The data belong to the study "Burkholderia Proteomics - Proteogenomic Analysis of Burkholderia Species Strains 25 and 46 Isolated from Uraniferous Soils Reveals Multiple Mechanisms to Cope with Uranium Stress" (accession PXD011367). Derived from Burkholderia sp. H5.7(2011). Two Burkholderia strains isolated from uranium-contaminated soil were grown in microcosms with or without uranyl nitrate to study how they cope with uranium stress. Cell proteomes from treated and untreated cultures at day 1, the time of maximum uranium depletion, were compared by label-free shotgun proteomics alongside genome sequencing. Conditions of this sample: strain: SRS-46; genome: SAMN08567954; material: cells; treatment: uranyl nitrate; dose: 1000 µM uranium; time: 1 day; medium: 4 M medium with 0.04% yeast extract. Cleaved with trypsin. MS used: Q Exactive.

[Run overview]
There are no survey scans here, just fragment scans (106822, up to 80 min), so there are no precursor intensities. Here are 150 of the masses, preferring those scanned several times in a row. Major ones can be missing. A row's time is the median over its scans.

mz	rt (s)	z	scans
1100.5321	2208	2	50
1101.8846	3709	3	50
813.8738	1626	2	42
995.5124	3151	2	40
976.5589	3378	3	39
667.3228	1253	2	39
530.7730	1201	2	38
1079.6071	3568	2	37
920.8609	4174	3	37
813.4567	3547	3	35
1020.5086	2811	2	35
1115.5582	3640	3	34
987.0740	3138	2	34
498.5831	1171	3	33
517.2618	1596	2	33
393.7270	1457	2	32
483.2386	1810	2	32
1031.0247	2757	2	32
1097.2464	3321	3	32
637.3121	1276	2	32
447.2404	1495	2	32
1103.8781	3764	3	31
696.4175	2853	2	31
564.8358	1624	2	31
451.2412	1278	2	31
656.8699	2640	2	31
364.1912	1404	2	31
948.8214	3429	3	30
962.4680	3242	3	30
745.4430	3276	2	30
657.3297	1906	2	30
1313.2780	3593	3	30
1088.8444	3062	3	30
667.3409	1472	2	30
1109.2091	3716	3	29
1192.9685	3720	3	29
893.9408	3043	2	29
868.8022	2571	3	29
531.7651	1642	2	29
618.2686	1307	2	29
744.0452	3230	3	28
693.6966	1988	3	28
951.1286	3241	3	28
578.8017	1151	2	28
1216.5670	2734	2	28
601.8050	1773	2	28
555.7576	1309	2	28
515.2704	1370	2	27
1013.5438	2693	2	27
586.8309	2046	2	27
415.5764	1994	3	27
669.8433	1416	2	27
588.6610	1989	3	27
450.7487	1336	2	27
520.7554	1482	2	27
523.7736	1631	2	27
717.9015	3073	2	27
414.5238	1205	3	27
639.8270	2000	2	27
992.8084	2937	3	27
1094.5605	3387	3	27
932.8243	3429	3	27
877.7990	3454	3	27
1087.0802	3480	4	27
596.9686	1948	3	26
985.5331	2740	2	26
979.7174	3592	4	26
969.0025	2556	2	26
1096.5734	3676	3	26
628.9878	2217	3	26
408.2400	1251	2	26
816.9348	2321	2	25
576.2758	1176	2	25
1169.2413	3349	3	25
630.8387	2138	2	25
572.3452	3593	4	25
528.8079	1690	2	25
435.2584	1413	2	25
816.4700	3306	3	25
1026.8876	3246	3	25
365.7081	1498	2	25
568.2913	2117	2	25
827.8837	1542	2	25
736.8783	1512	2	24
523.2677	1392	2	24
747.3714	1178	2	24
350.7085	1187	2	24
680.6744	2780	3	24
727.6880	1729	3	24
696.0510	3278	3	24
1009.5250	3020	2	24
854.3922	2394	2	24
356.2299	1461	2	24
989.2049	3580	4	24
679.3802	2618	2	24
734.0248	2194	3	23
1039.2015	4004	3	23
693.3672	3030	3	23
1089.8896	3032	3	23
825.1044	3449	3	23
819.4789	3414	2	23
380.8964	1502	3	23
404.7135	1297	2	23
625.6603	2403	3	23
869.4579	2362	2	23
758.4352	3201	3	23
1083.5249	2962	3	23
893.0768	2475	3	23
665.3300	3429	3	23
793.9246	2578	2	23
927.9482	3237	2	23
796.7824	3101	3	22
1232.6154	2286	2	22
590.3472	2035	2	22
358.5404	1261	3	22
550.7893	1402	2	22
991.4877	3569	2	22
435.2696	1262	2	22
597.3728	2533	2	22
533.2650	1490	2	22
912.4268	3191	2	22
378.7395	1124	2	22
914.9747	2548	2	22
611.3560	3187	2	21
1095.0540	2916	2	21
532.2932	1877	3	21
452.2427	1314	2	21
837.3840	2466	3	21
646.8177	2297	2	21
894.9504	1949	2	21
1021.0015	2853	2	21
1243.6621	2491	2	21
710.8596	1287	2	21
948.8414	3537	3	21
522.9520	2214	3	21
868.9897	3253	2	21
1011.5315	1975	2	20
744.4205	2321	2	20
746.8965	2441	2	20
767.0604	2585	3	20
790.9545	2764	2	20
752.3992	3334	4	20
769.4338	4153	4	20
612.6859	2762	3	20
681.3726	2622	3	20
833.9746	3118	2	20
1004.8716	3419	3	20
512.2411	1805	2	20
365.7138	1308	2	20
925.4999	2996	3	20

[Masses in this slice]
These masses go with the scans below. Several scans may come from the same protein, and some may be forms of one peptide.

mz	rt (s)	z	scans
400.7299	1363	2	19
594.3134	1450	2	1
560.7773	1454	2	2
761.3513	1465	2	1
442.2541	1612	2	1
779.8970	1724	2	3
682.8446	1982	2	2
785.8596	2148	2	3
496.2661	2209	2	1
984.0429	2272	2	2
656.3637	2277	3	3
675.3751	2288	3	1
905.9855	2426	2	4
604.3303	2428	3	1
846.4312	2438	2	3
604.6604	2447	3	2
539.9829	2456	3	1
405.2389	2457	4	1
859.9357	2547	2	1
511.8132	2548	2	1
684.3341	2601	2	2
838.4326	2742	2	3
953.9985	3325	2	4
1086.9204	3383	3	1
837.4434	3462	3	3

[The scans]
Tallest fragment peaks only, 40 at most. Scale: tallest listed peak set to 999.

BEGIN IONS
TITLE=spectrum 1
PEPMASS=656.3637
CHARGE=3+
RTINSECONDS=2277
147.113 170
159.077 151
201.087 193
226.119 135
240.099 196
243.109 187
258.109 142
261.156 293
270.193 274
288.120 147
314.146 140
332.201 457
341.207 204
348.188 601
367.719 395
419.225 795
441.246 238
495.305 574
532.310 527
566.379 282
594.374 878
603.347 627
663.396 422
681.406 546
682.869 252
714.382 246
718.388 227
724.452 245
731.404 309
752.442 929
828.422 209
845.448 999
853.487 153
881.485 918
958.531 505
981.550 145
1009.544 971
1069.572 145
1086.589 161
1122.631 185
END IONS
Fragment assignments: 845.45 = y8; 1009.54 = b10; 752.44 = b8; 881.49 = b9; 594.37 = b6; 419.23 = y4; 603.35 = y6; 348.19 = y3; 495.31 = b5; 681.41 = b7; 532.31 = y5; 958.53 = y9; 332.20 = b7-18(2+); 663.40 = b7-18; 367.72 = b8-18(2+); 731.40 = y7; 261.16 = y2; 566.38 = a6; 270.19 = b2; 682.87 = b13(2+); 714.38 = y7-17; 724.45 = a8; 441.25 = b9(2+); 718.39 = b14(2+); 828.42 = y8-17; 341.21 = b7(2+); 240.10 = internal EQ-18; 201.09 = internal AE; 243.11 = internal NQ; 1122.63 = b11; 147.11 = y1; 1086.59 = y10; 853.49 = a9; 159.08 = internal SA; 288.12 = internal SAE; 981.55 = a10; 1069.57 = y10-17; 258.11 = internal EQ; 314.15 = internal NQA; 226.12 = internal PGA
Potential peptides: {"RLPGAVSAEQLNQALASNK": "high"}

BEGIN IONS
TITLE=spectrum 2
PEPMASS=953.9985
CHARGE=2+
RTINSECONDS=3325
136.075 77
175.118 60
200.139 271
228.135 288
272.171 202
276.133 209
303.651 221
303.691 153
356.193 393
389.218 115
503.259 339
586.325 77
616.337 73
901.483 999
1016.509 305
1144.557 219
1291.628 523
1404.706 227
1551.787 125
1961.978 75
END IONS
Fragment assignments: 901.48 = y8; 1291.63 = y11; 356.19 = b3; 503.26 = b4; 1016.51 = y9; 228.14 = b2; 200.14 = a2; 1404.71 = y12; 1144.56 = y10; 276.13 = internal QF; 272.17 = y2; 1551.79 = y13; 389.22 = internal IQF; 586.33 = y5; 616.34 = b5; 175.12 = y1
Potential peptides: {"NIQFIFQDPFASLNPR": "high"}

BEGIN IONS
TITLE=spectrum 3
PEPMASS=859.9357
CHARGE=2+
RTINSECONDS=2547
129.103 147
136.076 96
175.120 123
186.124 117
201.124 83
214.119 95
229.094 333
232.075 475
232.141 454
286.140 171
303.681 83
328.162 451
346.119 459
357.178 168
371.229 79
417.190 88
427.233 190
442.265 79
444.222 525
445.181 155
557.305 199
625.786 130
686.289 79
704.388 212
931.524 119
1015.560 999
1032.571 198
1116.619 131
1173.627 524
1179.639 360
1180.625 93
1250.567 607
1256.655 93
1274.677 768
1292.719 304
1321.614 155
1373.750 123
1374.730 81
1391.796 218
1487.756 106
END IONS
Fragment assignments: 1015.56 = y9; 1274.68 = y12; 444.22 = y4; 1173.63 = y11; 232.08 = b2; 346.12 = b3; 232.14 = y2; 557.31 = y5; 357.18 = internal TGTP; 1116.62 = y10; 175.12 = y1; 1373.75 = y13; 186.12 = internal NV-28; 214.12 = internal NV; 1256.66 = y12-18; 201.12 = internal VT; 686.29 = b7-18
Potential peptides: {"(+43.01)-GMNVTGTPTIFLPDGR": "medium"}

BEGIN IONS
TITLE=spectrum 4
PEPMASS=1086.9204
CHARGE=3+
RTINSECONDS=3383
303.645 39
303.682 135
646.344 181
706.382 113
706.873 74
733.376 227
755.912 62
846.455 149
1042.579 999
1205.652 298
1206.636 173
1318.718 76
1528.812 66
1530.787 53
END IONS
Fragment assignments: 1042.58 = y10; 1205.65 = y11; 733.38 = y7; 646.34 = y6; 1206.64 = b21(2+); 846.46 = y8; 706.38 = b13-18(2+); 1318.72 = y12; 706.87 = b13-17(2+); 1528.81 = b14; 755.91 = b14-18(2+)
Potential peptides: {"KLETTLQSVDNVTVYTFLYPVLSPDSTVK with an M+1 precursor": "fairly high"}

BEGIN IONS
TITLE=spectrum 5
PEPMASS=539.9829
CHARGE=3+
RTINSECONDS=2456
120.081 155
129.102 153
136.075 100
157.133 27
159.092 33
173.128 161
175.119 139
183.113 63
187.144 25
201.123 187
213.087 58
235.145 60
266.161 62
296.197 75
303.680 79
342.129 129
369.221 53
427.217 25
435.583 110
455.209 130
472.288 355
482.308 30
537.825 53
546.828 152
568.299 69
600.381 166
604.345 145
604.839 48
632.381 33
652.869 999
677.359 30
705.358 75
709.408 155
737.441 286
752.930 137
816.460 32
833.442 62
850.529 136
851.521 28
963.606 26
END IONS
Fragment assignments: 652.87 = y11(2+); 472.29 = y4; 737.44 = y6; 201.12 = b2; 600.38 = y5; 173.13 = a2; 709.41 = y12(2+); 546.83 = y9(2+); 604.35 = y10(2+); 175.12 = y1; 752.93 = y13(2+); 850.53 = y7; 455.21 = internal LPDE; 342.13 = internal PDE; 435.58 = y11(3+); 296.20 = b3-18; 705.36 = internal PDELLH; 568.30 = internal PDELL; 183.11 = b2-18; 266.16 = internal HK; 213.09 = internal PD; 537.83 = y9-18(2+); 369.22 = y6(2+); 482.31 = y8(2+); 963.61 = y8
Potential peptides: {"LSLPDELLHKPLSR": "high"}

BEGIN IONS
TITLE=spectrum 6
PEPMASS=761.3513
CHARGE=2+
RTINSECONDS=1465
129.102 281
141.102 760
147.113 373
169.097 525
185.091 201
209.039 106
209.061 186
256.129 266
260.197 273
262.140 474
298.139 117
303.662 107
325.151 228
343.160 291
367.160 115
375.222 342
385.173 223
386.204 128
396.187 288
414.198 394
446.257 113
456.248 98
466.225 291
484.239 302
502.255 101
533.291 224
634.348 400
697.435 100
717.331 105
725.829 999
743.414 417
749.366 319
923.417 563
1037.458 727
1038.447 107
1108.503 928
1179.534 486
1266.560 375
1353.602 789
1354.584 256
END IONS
Fragment assignments: 725.83 = y14(2+); 1353.60 = y13; 141.10 = a2; 169.10 = b2; 262.14 = y2; 634.35 = y6; 147.11 = y1; 375.22 = y3; 749.37 = y7; 129.10 = y1-18; 533.29 = y5; 367.16 = b4-17; 446.26 = y4
Potential peptides: {"APTNAASC(+57.02)DTSALDK": "high"}

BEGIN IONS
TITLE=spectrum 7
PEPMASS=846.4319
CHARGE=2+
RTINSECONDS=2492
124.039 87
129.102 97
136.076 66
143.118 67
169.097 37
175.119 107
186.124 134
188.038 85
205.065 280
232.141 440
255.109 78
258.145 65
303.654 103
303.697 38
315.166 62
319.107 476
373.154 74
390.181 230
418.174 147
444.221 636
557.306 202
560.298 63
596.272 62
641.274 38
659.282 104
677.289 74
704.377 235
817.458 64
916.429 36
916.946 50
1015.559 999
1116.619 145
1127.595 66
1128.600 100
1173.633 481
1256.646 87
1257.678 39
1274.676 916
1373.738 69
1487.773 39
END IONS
Fragment assignments: 1015.56 = y9; 1274.68 = y12; 444.22 = y4; 1173.63 = y11; 319.11 = b3; 232.14 = y2; 205.07 = b2; 704.38 = y6; 390.18 = a4; 557.31 = y5; 418.17 = b4; 175.12 = y1; 659.28 = b7-18; 255.11 = b3-64; 677.29 = b7; 1373.74 = y13; 258.15 = internal VTG; 817.46 = y7; 315.17 = internal NVT; 1487.77 = y14
Potential peptides: {"GM(+15.99)NVTGTPTIFLPDGR": "high"}

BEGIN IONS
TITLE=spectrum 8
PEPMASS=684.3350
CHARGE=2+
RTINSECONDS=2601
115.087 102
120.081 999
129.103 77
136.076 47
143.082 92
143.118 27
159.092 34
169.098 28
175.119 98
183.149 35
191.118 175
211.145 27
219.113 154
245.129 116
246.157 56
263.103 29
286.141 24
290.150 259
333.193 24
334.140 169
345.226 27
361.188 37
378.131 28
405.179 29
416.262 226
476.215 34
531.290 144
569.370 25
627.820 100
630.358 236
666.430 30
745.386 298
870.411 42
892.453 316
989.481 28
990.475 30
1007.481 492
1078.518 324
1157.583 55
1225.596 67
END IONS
Fragment assignments: 120.08 = imm(F); 1007.48 = y9; 1078.52 = y10; 892.45 = y8; 745.39 = y7; 290.15 = b3; 630.36 = y6; 416.26 = y4; 191.12 = internal AF-28; 334.14 = internal FAD; 219.11 = internal AF; 531.29 = y5; 115.09 = a2; 175.12 = y1; 143.08 = b2; 1225.60 = y11; 246.16 = y2; 361.19 = b4; 476.22 = b5; 263.10 = internal DF; 405.18 = internal AFAD; 378.13 = internal DFD; 345.23 = y3; 333.19 = a4; 286.14 = internal VDA
Potential peptides: {"AAFADFDVDAVAR": "high"}

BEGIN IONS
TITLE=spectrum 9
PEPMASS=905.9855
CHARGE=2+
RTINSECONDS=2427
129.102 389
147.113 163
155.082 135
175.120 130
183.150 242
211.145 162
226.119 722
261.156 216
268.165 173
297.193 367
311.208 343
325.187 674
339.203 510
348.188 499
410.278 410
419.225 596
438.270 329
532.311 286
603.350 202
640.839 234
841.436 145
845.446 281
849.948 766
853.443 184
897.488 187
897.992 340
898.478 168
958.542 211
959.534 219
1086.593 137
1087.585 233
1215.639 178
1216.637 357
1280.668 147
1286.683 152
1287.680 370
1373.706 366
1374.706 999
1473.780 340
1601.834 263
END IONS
Compared with scan 1, the neutral mass is about 156.11 Da lighter. Shared peaks include scan 1's y2, y3, y4, y5, y6, y8, y9 and y10. Shifted by that mass: that scan's b6 to 438.27 (b5 here), b10 to 853.44 (b9 here).
Fragment assignments: 226.12 = internal PGA; 325.19 = internal PGAV; 419.23 = y4; 339.20 = b4; 348.19 = y3; 410.28 = a5; 129.10 = y1-18; 1373.71 = y13; 311.21 = a4; 438.27 = b5; 532.31 = y5; 845.45 = y8; 183.15 = a2; 261.16 = y2; 958.54 = y9; 603.35 = y6; 853.44 = b9; 1215.64 = y11; 268.17 = b3; 147.11 = y1; 211.15 = b2; 1286.68 = y12; 1086.59 = y10
Potential peptides: {"LPGAVSAEQLNQALASNK": "high"}

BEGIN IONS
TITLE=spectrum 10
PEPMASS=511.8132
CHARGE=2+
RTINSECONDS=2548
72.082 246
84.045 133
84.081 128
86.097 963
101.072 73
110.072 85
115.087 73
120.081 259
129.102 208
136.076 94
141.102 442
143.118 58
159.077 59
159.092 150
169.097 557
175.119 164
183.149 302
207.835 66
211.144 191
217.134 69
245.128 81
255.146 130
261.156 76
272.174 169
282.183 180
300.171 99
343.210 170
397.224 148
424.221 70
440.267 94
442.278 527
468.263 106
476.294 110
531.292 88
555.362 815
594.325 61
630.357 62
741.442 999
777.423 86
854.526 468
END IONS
Fragment assignments: 741.44 = y6; 86.10 = imm(L/I); 555.36 = y5; 169.10 = b2; 442.28 = y4; 854.53 = y7; 141.10 = a2; 183.15 = internal PL-28; 72.08 = imm(V); 211.14 = internal PL; 282.18 = b3; 343.21 = y3; 272.17 = y2; 175.12 = y1; 159.09 = imm(W); 397.22 = internal PLW; 255.15 = y2-17; 476.29 = y8(2+); 468.26 = b4; 300.17 = internal LW; 440.27 = a4
Potential peptides: {"APLWLVAPR": "high"}

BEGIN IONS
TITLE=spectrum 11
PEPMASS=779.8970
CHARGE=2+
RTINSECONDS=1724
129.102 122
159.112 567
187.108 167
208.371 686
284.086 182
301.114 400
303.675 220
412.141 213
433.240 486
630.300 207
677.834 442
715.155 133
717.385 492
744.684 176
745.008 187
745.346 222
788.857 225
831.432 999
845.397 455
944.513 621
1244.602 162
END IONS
Fragment assignments: nothing assigned
Potential peptides: unknown

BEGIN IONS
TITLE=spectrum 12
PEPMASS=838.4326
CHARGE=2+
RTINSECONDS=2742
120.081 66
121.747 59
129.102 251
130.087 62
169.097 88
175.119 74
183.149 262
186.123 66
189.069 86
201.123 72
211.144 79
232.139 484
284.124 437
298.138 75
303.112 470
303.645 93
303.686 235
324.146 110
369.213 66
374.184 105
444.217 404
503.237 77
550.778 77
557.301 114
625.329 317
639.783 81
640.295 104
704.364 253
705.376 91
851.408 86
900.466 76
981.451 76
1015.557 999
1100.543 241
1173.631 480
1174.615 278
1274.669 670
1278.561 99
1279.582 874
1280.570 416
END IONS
Against scan 7, this peptide measures about 16.00 Da lighter. Shared peaks include scan 7's y1, y2, y4, y5, y6, y9, y11 and y12. Shifted by that mass: that scan's b2 to 189.07, b3 to 303.11.
Fragment assignments: 1015.56 = y9; 1274.67 = y12; 232.14 = y2; 1173.63 = y11; 303.11 = b3; 444.22 = y4; 183.15 = internal LP-28; 704.36 = y6; 557.30 = y5; 189.07 = b2; 211.14 = internal LP; 503.24 = b5; 175.12 = y1; 201.12 = internal VT; 120.08 = imm(F)
Potential peptides: {"GMNVTGTPTIFLPDGR": "high"}

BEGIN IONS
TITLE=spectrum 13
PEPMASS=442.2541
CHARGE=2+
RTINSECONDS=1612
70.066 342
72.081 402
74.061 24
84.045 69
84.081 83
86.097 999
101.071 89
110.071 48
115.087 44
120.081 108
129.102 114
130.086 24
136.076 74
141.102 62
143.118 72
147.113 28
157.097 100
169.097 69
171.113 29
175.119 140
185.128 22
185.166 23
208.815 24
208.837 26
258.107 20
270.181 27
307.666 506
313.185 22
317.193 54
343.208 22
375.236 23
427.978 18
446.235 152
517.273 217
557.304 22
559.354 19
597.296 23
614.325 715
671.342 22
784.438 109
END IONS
Fragment assignments: 86.10 = imm(L/I); 614.33 = y6; 307.67 = y6(2+); 72.08 = imm(V); 70.07 = imm(P); 517.27 = y5; 446.24 = y4; 175.12 = y1; 129.10 = a2; 784.44 = y8; 157.10 = b2; 143.12 = internal GL-28; 84.05 = imm(E-18); 169.10 = internal PA; 141.10 = internal PA-28; 317.19 = y3; 171.11 = internal GL; 270.18 = b3; 597.30 = y6-17
Potential peptides: {"VGLPAEAAR": "high"}

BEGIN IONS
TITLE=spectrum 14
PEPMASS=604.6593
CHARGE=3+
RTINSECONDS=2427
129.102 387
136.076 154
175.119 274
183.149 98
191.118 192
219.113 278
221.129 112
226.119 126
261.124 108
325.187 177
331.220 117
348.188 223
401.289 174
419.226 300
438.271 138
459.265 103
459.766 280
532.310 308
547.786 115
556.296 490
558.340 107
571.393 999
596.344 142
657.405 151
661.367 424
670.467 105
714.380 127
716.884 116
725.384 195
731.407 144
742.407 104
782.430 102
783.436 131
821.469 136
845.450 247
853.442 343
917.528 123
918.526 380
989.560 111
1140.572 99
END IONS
Fragment assignments: 129.10 = y1-18; 853.44 = b9; 532.31 = y5; 419.23 = y4; 845.45 = y8; 348.19 = y3; 725.38 = b8; 325.19 = internal PGAV; 731.41 = y7; 596.34 = b7; 438.27 = b5; 714.38 = y7-17; 226.12 = internal PGA; 183.15 = a2
Potential peptides: {"LPGAVSAEQLNQALASNK with an M+1 precursor": "fairly high"}

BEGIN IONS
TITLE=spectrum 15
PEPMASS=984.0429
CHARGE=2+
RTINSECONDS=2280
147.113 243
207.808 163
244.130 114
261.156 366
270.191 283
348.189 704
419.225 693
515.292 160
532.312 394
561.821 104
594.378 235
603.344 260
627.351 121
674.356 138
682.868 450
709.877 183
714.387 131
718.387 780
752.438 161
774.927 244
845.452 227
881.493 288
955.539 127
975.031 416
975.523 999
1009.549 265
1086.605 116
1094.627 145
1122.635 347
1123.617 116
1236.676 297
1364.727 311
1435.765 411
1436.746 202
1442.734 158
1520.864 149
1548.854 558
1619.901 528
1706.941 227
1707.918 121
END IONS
Same neutral mass as scan 1, at another charge and at about the same time. The peaks in common include scan 1's y1, y2, y3, y4, y5, y6, y8 and y10.
Fragment assignments: 975.52 = precursor-17(2+); 718.39 = b14(2+); 348.19 = y3; 419.23 = y4; 1548.85 = b15; 1619.90 = b16; 682.87 = b13(2+); 975.03 = precursor-18(2+); 1435.77 = b14; 532.31 = y5; 261.16 = y2; 1122.64 = b11; 1364.73 = b13; 1236.68 = b12; 881.49 = b9; 270.19 = b2; 1009.55 = b10; 603.34 = y6; 774.93 = b15(2+); 147.11 = y1; 594.38 = b6; 1706.94 = b17; 845.45 = y8; 709.88 = b14-17(2+); 752.44 = b8; 515.29 = y5-17; 1520.86 = a15; 1094.63 = a11; 674.36 = b13-17(2+); 714.39 = y7-17; 1086.61 = y10; 244.13 = y2-17; 561.82 = b11(2+)
Potential peptides: {"RLPGAVSAEQLNQALASNK": "high"}

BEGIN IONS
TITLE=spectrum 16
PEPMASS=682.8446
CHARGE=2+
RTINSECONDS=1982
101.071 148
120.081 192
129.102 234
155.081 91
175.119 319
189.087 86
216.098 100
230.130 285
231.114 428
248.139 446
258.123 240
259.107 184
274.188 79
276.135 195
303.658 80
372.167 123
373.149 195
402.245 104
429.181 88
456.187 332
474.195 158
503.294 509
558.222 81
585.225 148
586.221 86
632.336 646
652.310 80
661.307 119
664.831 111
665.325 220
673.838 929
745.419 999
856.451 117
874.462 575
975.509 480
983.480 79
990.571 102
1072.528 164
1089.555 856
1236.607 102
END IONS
Fragment assignments: 745.42 = y6; 673.84 = precursor-18(2+); 1089.56 = y9; 632.34 = y5; 874.46 = y7; 503.29 = y4; 975.51 = y8; 248.14 = a2; 175.12 = y1; 258.12 = b2-18; 373.15 = b3-17; 276.14 = b2; 120.08 = imm(F); 259.11 = b2-17; 1072.53 = y9-17; 474.20 = b4-17; 101.07 = a1; 372.17 = b3-18; 856.45 = y7-18; 402.25 = y3; 216.10 = internal NT; 274.19 = y2
Potential peptides: {"QFNTELETQVR": "high"}

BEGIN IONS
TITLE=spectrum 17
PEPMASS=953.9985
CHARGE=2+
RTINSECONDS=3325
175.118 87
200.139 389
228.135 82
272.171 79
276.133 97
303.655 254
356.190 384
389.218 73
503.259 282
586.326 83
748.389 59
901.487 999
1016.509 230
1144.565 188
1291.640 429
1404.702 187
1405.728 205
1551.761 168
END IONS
Same precursor as scan 2 and at about the same time. Recurring here: that scan's y2, y5, y8, y9, y10, y11, y12 and y13.
Fragment assignments: 901.49 = y8; 1291.64 = y11; 200.14 = a2; 356.19 = b3; 503.26 = b4; 1016.51 = y9; 1144.57 = y10; 1404.70 = y12; 1551.76 = y13; 276.13 = internal QF; 175.12 = y1; 586.33 = y5; 228.14 = b2; 272.17 = y2; 389.22 = internal IQF
Potential peptides: {"NIQFIFQDPFASLNPR": "high"}

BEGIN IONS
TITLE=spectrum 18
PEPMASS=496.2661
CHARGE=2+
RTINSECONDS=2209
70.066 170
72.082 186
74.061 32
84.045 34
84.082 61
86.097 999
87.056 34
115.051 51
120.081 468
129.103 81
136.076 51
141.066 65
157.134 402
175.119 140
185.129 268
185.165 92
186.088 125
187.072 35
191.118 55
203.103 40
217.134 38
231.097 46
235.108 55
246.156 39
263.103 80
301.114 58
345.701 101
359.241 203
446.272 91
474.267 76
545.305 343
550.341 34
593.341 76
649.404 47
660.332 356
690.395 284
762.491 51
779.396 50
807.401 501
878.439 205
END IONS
Fragment assignments: 86.10 = imm(L/I); 807.40 = y7; 120.08 = imm(F); 157.13 = a2; 660.33 = y6; 545.31 = y5; 185.13 = b2; 878.44 = y8; 359.24 = y3; 175.12 = y1; 263.10 = internal FD; 474.27 = y4; 235.11 = internal FD-28; 246.16 = y2; 187.07 = internal DA
Potential peptides: {"LAFDADLAR": "high"}

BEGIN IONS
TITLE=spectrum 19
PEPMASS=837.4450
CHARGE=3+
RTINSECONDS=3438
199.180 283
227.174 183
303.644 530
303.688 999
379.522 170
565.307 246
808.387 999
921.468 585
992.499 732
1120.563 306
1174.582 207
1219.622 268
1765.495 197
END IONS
Fragment assignments: 808.39 = y7; 992.50 = y9; 921.47 = y8; 1120.56 = y10; 199.18 = a2; 1219.62 = y11; 565.31 = y5; 1174.58 = b11-18; 227.17 = b2
Potential peptides: {"ILLTGYSEIDSVVQAINEGGIYR": "fairly high"}

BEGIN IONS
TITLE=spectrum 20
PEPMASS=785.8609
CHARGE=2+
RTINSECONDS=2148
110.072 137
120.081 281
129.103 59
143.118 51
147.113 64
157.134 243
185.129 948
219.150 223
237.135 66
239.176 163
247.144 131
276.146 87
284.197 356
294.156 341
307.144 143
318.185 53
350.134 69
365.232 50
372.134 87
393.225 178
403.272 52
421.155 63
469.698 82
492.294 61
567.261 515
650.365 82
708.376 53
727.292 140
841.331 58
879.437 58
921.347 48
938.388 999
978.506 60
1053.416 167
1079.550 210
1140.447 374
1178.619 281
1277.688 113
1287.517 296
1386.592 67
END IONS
Fragment assignments: 938.39 = y7; 185.13 = b2; 567.26 = y4; 1140.45 = y9; 284.20 = b3; 1287.52 = y10; 120.08 = imm(F); 157.13 = a2; 219.15 = internal VF-28; 1053.42 = y8; 307.14 = y2; 727.29 = y5; 247.14 = internal VF; 372.13 = internal PNC(+57.02); 469.70 = y7(2+); 350.13 = internal FSD; 1386.59 = y11; 147.11 = y1; 421.16 = internal C(+57.02)PY; 129.10 = y1-18; 841.33 = y6
Potential peptides: {"IAVFSDPNC(+57.02)PYC(+57.02)K": "high"}

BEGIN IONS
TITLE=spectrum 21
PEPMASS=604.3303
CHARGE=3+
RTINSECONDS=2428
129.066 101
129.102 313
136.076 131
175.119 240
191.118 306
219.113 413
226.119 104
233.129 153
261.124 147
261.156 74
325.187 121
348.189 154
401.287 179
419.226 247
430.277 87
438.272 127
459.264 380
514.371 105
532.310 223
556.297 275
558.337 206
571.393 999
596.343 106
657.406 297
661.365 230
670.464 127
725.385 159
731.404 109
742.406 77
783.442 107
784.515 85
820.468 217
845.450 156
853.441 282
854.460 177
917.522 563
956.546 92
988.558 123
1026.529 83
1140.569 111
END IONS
The same neutral mass as scan 9, in a different charge state and at about the same time. The peaks in common include scan 9's b5, b9, y2, y3, y4, y5 and y8.
Fragment assignments: 129.10 = y1-18; 853.44 = b9; 419.23 = y4; 532.31 = y5; 725.39 = b8; 845.45 = y8; 348.19 = y3; 438.27 = b5; 325.19 = internal PGAV; 731.40 = y7; 596.34 = b7; 226.12 = internal PGA; 261.16 = y2
Potential peptides: {"LPGAVSAEQLNQALASNK": "high"}
Probably co-isolated: KLLDQGQAGDNVGILLR, charge 3, m/z 604.01; its peaks: 175.12 = y1; 401.29 = y3; 514.37 = y4; 571.39 = y5; 670.46 = y6; 783.44 = b7; 1026.53 = b10; 1140.57 = b11

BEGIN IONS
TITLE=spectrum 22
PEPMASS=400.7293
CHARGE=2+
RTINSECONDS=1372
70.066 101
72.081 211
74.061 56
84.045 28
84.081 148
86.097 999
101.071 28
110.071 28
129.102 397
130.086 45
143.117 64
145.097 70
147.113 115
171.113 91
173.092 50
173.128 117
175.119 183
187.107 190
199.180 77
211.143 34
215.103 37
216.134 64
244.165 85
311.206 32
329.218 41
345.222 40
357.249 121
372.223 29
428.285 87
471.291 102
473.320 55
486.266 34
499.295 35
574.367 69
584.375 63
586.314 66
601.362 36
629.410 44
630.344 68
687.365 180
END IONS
Fragment assignments: 86.10 = imm(L/I); 129.10 = y1-18; 687.37 = y7; 84.08 = imm(K-17); 357.25 = y3; 147.11 = y1; 70.07 = imm(P); 171.11 = b2; 428.29 = y4; 630.34 = y6; 143.12 = a2; 130.09 = y1-17; 211.14 = internal PI
Potential peptides: {"LGSDAPIK": "high"}

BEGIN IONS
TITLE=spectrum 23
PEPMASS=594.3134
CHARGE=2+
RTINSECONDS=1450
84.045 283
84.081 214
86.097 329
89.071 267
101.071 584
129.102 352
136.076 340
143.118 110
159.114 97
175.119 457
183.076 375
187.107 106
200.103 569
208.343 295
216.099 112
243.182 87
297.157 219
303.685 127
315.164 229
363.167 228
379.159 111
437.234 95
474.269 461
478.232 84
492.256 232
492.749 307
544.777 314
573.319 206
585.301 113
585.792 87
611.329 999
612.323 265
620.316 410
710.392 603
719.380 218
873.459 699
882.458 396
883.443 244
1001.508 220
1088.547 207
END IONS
Fragment assignments: 611.33 = y5; 873.46 = y7; 710.39 = y6; 101.07 = imm(Q); 474.27 = y4; 175.12 = y1; 136.08 = imm(Y); 544.78 = y9(2+); 492.75 = y8-17(2+); 84.05 = imm(E-18); 492.26 = y8-18(2+); 315.16 = b3; 1001.51 = y8; 297.16 = b3-18; 1088.55 = y9; 585.30 = precursor-18(2+); 216.10 = internal SQ; 379.16 = internal SQY; 187.11 = b2; 159.11 = a2; 437.23 = y7(2+); 585.79 = precursor-17(2+); 478.23 = b4
Potential peptides: {"VSQYVHAVER": "high"}

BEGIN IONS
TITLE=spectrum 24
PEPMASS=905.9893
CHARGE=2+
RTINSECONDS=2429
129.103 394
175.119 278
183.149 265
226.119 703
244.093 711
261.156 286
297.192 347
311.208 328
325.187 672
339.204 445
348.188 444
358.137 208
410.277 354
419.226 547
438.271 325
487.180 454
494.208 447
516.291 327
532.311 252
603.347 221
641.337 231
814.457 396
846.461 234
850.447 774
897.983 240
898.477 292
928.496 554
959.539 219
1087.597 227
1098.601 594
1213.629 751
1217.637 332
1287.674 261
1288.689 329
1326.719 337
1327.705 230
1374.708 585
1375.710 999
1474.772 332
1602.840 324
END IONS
Same neutral mass as scan 21, at another charge and at about the same time. Recurring here: scan 21's b5, y2, y3, y4 and y5.
Fragment assignments: 226.12 = internal PGA; 325.19 = internal PGAV; 419.23 = y4; 339.20 = b4; 348.19 = y3; 129.10 = y1-18; 410.28 = a5; 311.21 = a4; 438.27 = b5; 261.16 = y2; 183.15 = a2; 532.31 = y5; 603.35 = y6
Potential peptides: {"LPGAVSAEQLNQALASNK": "fairly high"}

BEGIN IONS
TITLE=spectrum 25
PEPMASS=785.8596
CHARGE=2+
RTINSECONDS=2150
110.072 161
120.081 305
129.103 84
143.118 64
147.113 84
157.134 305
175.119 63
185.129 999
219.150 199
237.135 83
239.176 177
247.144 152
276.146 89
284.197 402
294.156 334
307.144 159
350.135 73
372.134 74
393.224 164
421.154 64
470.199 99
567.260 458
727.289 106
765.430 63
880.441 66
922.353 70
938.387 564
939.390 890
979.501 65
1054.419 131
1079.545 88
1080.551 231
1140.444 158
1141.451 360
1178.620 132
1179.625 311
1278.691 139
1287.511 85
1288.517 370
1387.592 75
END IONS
Same precursor as scan 20 and at about the same time. The peaks in common include that scan's b3, y1, y2, y4, y5, y7, y9 and y10.
Fragment assignments: 185.13 = b2; 938.39 = y7; 567.26 = y4; 284.20 = b3; 157.13 = a2; 120.08 = imm(F); 219.15 = internal VF-28; 307.14 = y2; 1140.44 = y9; 247.14 = internal VF; 727.29 = y5; 1287.51 = y10; 129.10 = y1-18; 147.11 = y1; 372.13 = internal PNC(+57.02); 350.14 = internal FSD; 421.15 = internal C(+57.02)PY
Potential peptides: {"IAVFSDPNC(+57.02)PYC(+57.02)K": "high"}

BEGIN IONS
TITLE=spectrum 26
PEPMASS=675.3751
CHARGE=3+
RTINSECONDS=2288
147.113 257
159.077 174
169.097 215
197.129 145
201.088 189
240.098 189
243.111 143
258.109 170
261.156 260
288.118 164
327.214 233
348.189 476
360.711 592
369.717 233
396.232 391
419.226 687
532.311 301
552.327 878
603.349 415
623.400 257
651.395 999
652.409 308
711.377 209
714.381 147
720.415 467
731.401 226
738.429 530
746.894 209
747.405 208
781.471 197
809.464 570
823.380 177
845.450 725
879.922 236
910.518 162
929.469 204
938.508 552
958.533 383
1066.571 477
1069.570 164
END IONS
Relative to scan 15, this peptide measures about 57.03 Da heavier. Recurring here: scan 15's y1, y2, y3, y4, y5, y6 and y8. Shifted by that mass: that scan's b2 to 327.21, b6 to 651.40, b8 to 809.46, b9 to 938.51, b10 to 1066.57.
Fragment assignments: 651.40 = b6; 552.33 = b5; 845.45 = y8; 419.23 = y4; 360.71 = b7-18(2+); 809.46 = b8; 938.51 = b9; 738.43 = b7; 1066.57 = b10; 348.19 = y3; 720.42 = b7-18; 603.35 = y6; 396.23 = b8-18(2+); 958.53 = y9; 532.31 = y5; 261.16 = y2; 147.11 = y1; 623.40 = a6; 327.21 = b2; 369.72 = b7(2+); 731.40 = y7; 746.89 = b14(2+); 711.38 = b13(2+); 781.47 = a8; 240.10 = internal EQ-18; 201.09 = internal AE; 159.08 = internal SA; 258.11 = internal EQ; 288.12 = internal SAE; 1069.57 = y10-17; 910.52 = a9; 714.38 = y7-17; 243.11 = internal NQ
Potential peptides: {"(+57.02)-RLPGAVSAEQLNQALASNK": "medium"}

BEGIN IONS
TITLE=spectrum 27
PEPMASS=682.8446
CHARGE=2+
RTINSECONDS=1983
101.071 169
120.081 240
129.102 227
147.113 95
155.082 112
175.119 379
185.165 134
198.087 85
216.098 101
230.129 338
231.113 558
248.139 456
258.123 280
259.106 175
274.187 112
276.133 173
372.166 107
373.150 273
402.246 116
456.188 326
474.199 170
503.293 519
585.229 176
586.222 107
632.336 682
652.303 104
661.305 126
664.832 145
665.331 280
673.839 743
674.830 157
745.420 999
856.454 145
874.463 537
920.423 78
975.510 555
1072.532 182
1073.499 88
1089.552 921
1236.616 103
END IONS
The same precursor as scan 16 and at about the same time. The peaks in common include scan 16's y2, y3, y4, y5, y6, y7, y8 and y9.
Fragment assignments: 745.42 = y6; 1089.55 = y9; 673.84 = precursor-18(2+); 632.34 = y5; 975.51 = y8; 874.46 = y7; 503.29 = y4; 248.14 = a2; 175.12 = y1; 258.12 = b2-18; 373.15 = b3-17; 120.08 = imm(F); 1072.53 = y9-17; 259.11 = b2-17; 276.13 = b2; 474.20 = b4-17; 101.07 = a1; 856.45 = y7-18; 402.25 = y3; 274.19 = y2; 372.17 = b3-18; 1236.62 = y10; 216.10 = internal NT; 198.09 = internal NT-18
Potential peptides: {"QFNTELETQVR": "high"}

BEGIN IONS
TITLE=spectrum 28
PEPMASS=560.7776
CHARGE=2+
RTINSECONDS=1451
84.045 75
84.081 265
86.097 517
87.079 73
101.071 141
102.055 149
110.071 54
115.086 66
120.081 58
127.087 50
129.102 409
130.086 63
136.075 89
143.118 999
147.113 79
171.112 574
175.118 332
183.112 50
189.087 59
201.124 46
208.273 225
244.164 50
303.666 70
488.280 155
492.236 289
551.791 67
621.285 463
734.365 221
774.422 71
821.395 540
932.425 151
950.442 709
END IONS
Fragment assignments: 143.12 = a2; 950.44 = y8; 171.11 = b2; 821.40 = y7; 86.10 = imm(L/I); 621.29 = y5; 175.12 = y1; 492.24 = y4; 734.37 = y6; 932.43 = y8-18; 102.06 = imm(E); 84.05 = imm(E-18); 189.09 = internal TS; 183.11 = internal SL-18; 201.12 = internal SL
Potential peptides: {"AVESLETSER": "high"}

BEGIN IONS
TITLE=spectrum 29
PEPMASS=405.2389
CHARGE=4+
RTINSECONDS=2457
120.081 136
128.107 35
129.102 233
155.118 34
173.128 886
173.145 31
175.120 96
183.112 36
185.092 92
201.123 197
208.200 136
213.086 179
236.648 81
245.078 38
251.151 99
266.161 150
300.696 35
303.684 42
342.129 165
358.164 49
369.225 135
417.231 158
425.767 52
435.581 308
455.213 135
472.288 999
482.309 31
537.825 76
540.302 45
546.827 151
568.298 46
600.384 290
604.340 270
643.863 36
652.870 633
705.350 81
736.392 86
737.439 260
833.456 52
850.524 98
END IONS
The same neutral mass as scan 5, at another charge and at about the same time. Recurring here: that scan's y6, y6(2+), y7, y8(2+), y9(2+), y10(2+), y11(2+) and y11(3+).
Fragment assignments: 472.29 = y4; 173.13 = a2; 652.87 = y11(2+); 435.58 = y11(3+); 600.38 = y5; 604.34 = y10(2+); 737.44 = y6; 201.12 = b2; 213.09 = internal PD; 342.13 = internal PDE; 546.83 = y9(2+); 266.16 = internal HK; 369.23 = y6(2+); 455.21 = internal LPDE; 251.15 = internal LH; 850.52 = y7; 175.12 = y1; 185.09 = internal PD-28; 236.65 = y4(2+); 537.83 = y9-18(2+); 425.77 = y7(2+); 568.30 = internal PDELL; 245.08 = internal DE; 643.86 = y11-18(2+); 183.11 = b2-18; 300.70 = y5(2+); 482.31 = y8(2+)
Potential peptides: {"LSLPDELLHKPLSR": "high"}

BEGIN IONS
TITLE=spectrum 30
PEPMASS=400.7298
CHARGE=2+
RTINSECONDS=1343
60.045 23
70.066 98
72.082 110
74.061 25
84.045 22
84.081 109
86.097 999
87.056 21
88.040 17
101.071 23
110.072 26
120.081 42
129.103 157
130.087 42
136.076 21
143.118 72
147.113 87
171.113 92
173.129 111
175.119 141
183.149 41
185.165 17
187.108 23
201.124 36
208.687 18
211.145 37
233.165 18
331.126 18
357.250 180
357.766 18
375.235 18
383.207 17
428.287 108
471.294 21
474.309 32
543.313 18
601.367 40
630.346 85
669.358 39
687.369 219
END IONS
Same precursor as scan 22 and at about the same time. Shared peaks include scan 22's b2, y1, y3, y4, y6 and y7.
Fragment assignments: 86.10 = imm(L/I); 687.37 = y7; 357.25 = y3; 129.10 = y1-18; 84.08 = imm(K-17); 428.29 = y4; 70.07 = imm(P); 171.11 = b2; 147.11 = y1; 630.35 = y6; 143.12 = a2; 130.09 = y1-17; 183.15 = internal PI-28; 669.36 = y7-18; 211.15 = internal PI; 60.05 = imm(S); 543.31 = y5; 331.13 = internal GSDA; 88.04 = imm(D)
Potential peptides: {"LGSDAPIK": "high"}

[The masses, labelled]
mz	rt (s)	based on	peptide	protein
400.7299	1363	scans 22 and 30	LGSDAPIK	Thiol:disulfide interchange protein (A0A103RDT1)
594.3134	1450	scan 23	VSQYVHAVER	Glutathione import ATP-binding protein GsiA (A0AA40R450)
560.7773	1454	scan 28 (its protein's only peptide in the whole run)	AVESLETSER	Dehydrogenase (A0AAW3N2Y8) (rests on one peptide)
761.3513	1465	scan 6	APTNAASC(+57.02)DTSALDK	Thiol:disulfide interchange protein (A0A103RDT1)
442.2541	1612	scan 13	VGLPAEAAR	Glutathione import ATP-binding protein GsiA (A0AA40R450)
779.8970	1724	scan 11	no label	-
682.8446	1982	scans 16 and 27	QFNTELETQVR	a variant or close relative of Two-component system response regulator (A0AB73G4Q8)
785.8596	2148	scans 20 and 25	IAVFSDPNC(+57.02)PYC(+57.02)K	Thiol:disulfide interchange protein (A0A103RDT1)
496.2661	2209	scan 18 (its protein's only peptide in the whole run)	LAFDADLAR	3-hydroxyacyl-CoA dehydrogenase (A0AAW3NB24) (rests on one peptide)
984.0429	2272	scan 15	RLPGAVSAEQLNQALASNK	Thiol:disulfide interchange protein (A0A103RDT1)
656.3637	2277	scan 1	RLPGAVSAEQLNQALASNK	Thiol:disulfide interchange protein (A0A103RDT1)
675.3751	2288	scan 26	(+57.02)-RLPGAVSAEQLNQALASNK (uncertain)	Thiol:disulfide interchange protein (A0A103RDT1), if the peptide is right
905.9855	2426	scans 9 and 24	LPGAVSAEQLNQALASNK	Thiol:disulfide interchange protein (A0A103RDT1)
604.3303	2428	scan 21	LPGAVSAEQLNQALASNK	Thiol:disulfide interchange protein (A0A103RDT1)
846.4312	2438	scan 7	GM(+15.99)NVTGTPTIFLPDGR	Thiol:disulfide interchange protein (A0A103RDT1)
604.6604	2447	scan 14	LPGAVSAEQLNQALASNK with an M+1 precursor	Thiol:disulfide interchange protein (A0A103RDT1)
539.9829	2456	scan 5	LSLPDELLHKPLSR	Two-component system response regulator (A0AB73G4Q8)
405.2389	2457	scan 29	LSLPDELLHKPLSR	Two-component system response regulator (A0AB73G4Q8)
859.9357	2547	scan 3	(+43.01)-GMNVTGTPTIFLPDGR (uncertain)	Thiol:disulfide interchange protein (A0A103RDT1), if the peptide is right
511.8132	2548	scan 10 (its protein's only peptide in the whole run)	APLWLVAPR	LysR family transcriptional regulator (A0AAE8T3M8) (rests on one peptide)
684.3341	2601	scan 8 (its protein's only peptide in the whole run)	AAFADFDVDAVAR	DNA-3-methyladenine glycosylase I (A0A103QR65) (rests on one peptide)
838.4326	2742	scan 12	GMNVTGTPTIFLPDGR	Thiol:disulfide interchange protein (A0A103RDT1)
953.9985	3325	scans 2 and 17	NIQFIFQDPFASLNPR	Glutathione import ATP-binding protein GsiA (A0AA40R450)
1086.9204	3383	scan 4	KLETTLQSVDNVTVYTFLYPVLSPDSTVK with an M+1 precursor	a variant or close relative of Thiol:disulfide interchange protein (A0A103RDT1)
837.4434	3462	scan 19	ILLTGYSEIDSVVQAINEGGIYR	Two-component system response regulator (A0AB73G4Q8)

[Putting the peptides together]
- Scans 1, 4, 6, 7, 9, 12, 14, 15, 20, 21, 22, 24, 25 and 30: 7 peptides of Thiol:disulfide interchange protein (WJ33_26410, A0A103RDT1, Burkholderia ubonensis) or of its close relatives. Scans 3 and 26 may belong here too.
- Scans 2, 13, 17 and 23: 3 peptides of Glutathione import ATP-binding protein GsiA (WK57_27655, A0AA40R450, Burkholderia ubonensis). These scans cover residues 362-371, 431-446 and 479-487 of its 649 residues.
- Scans 5, 16, 19, 27 and 29: 3 peptides of Two-component system response regulator (WJ53_31045, A0AB73G4Q8, Burkholderia ubonensis) or of its close relatives.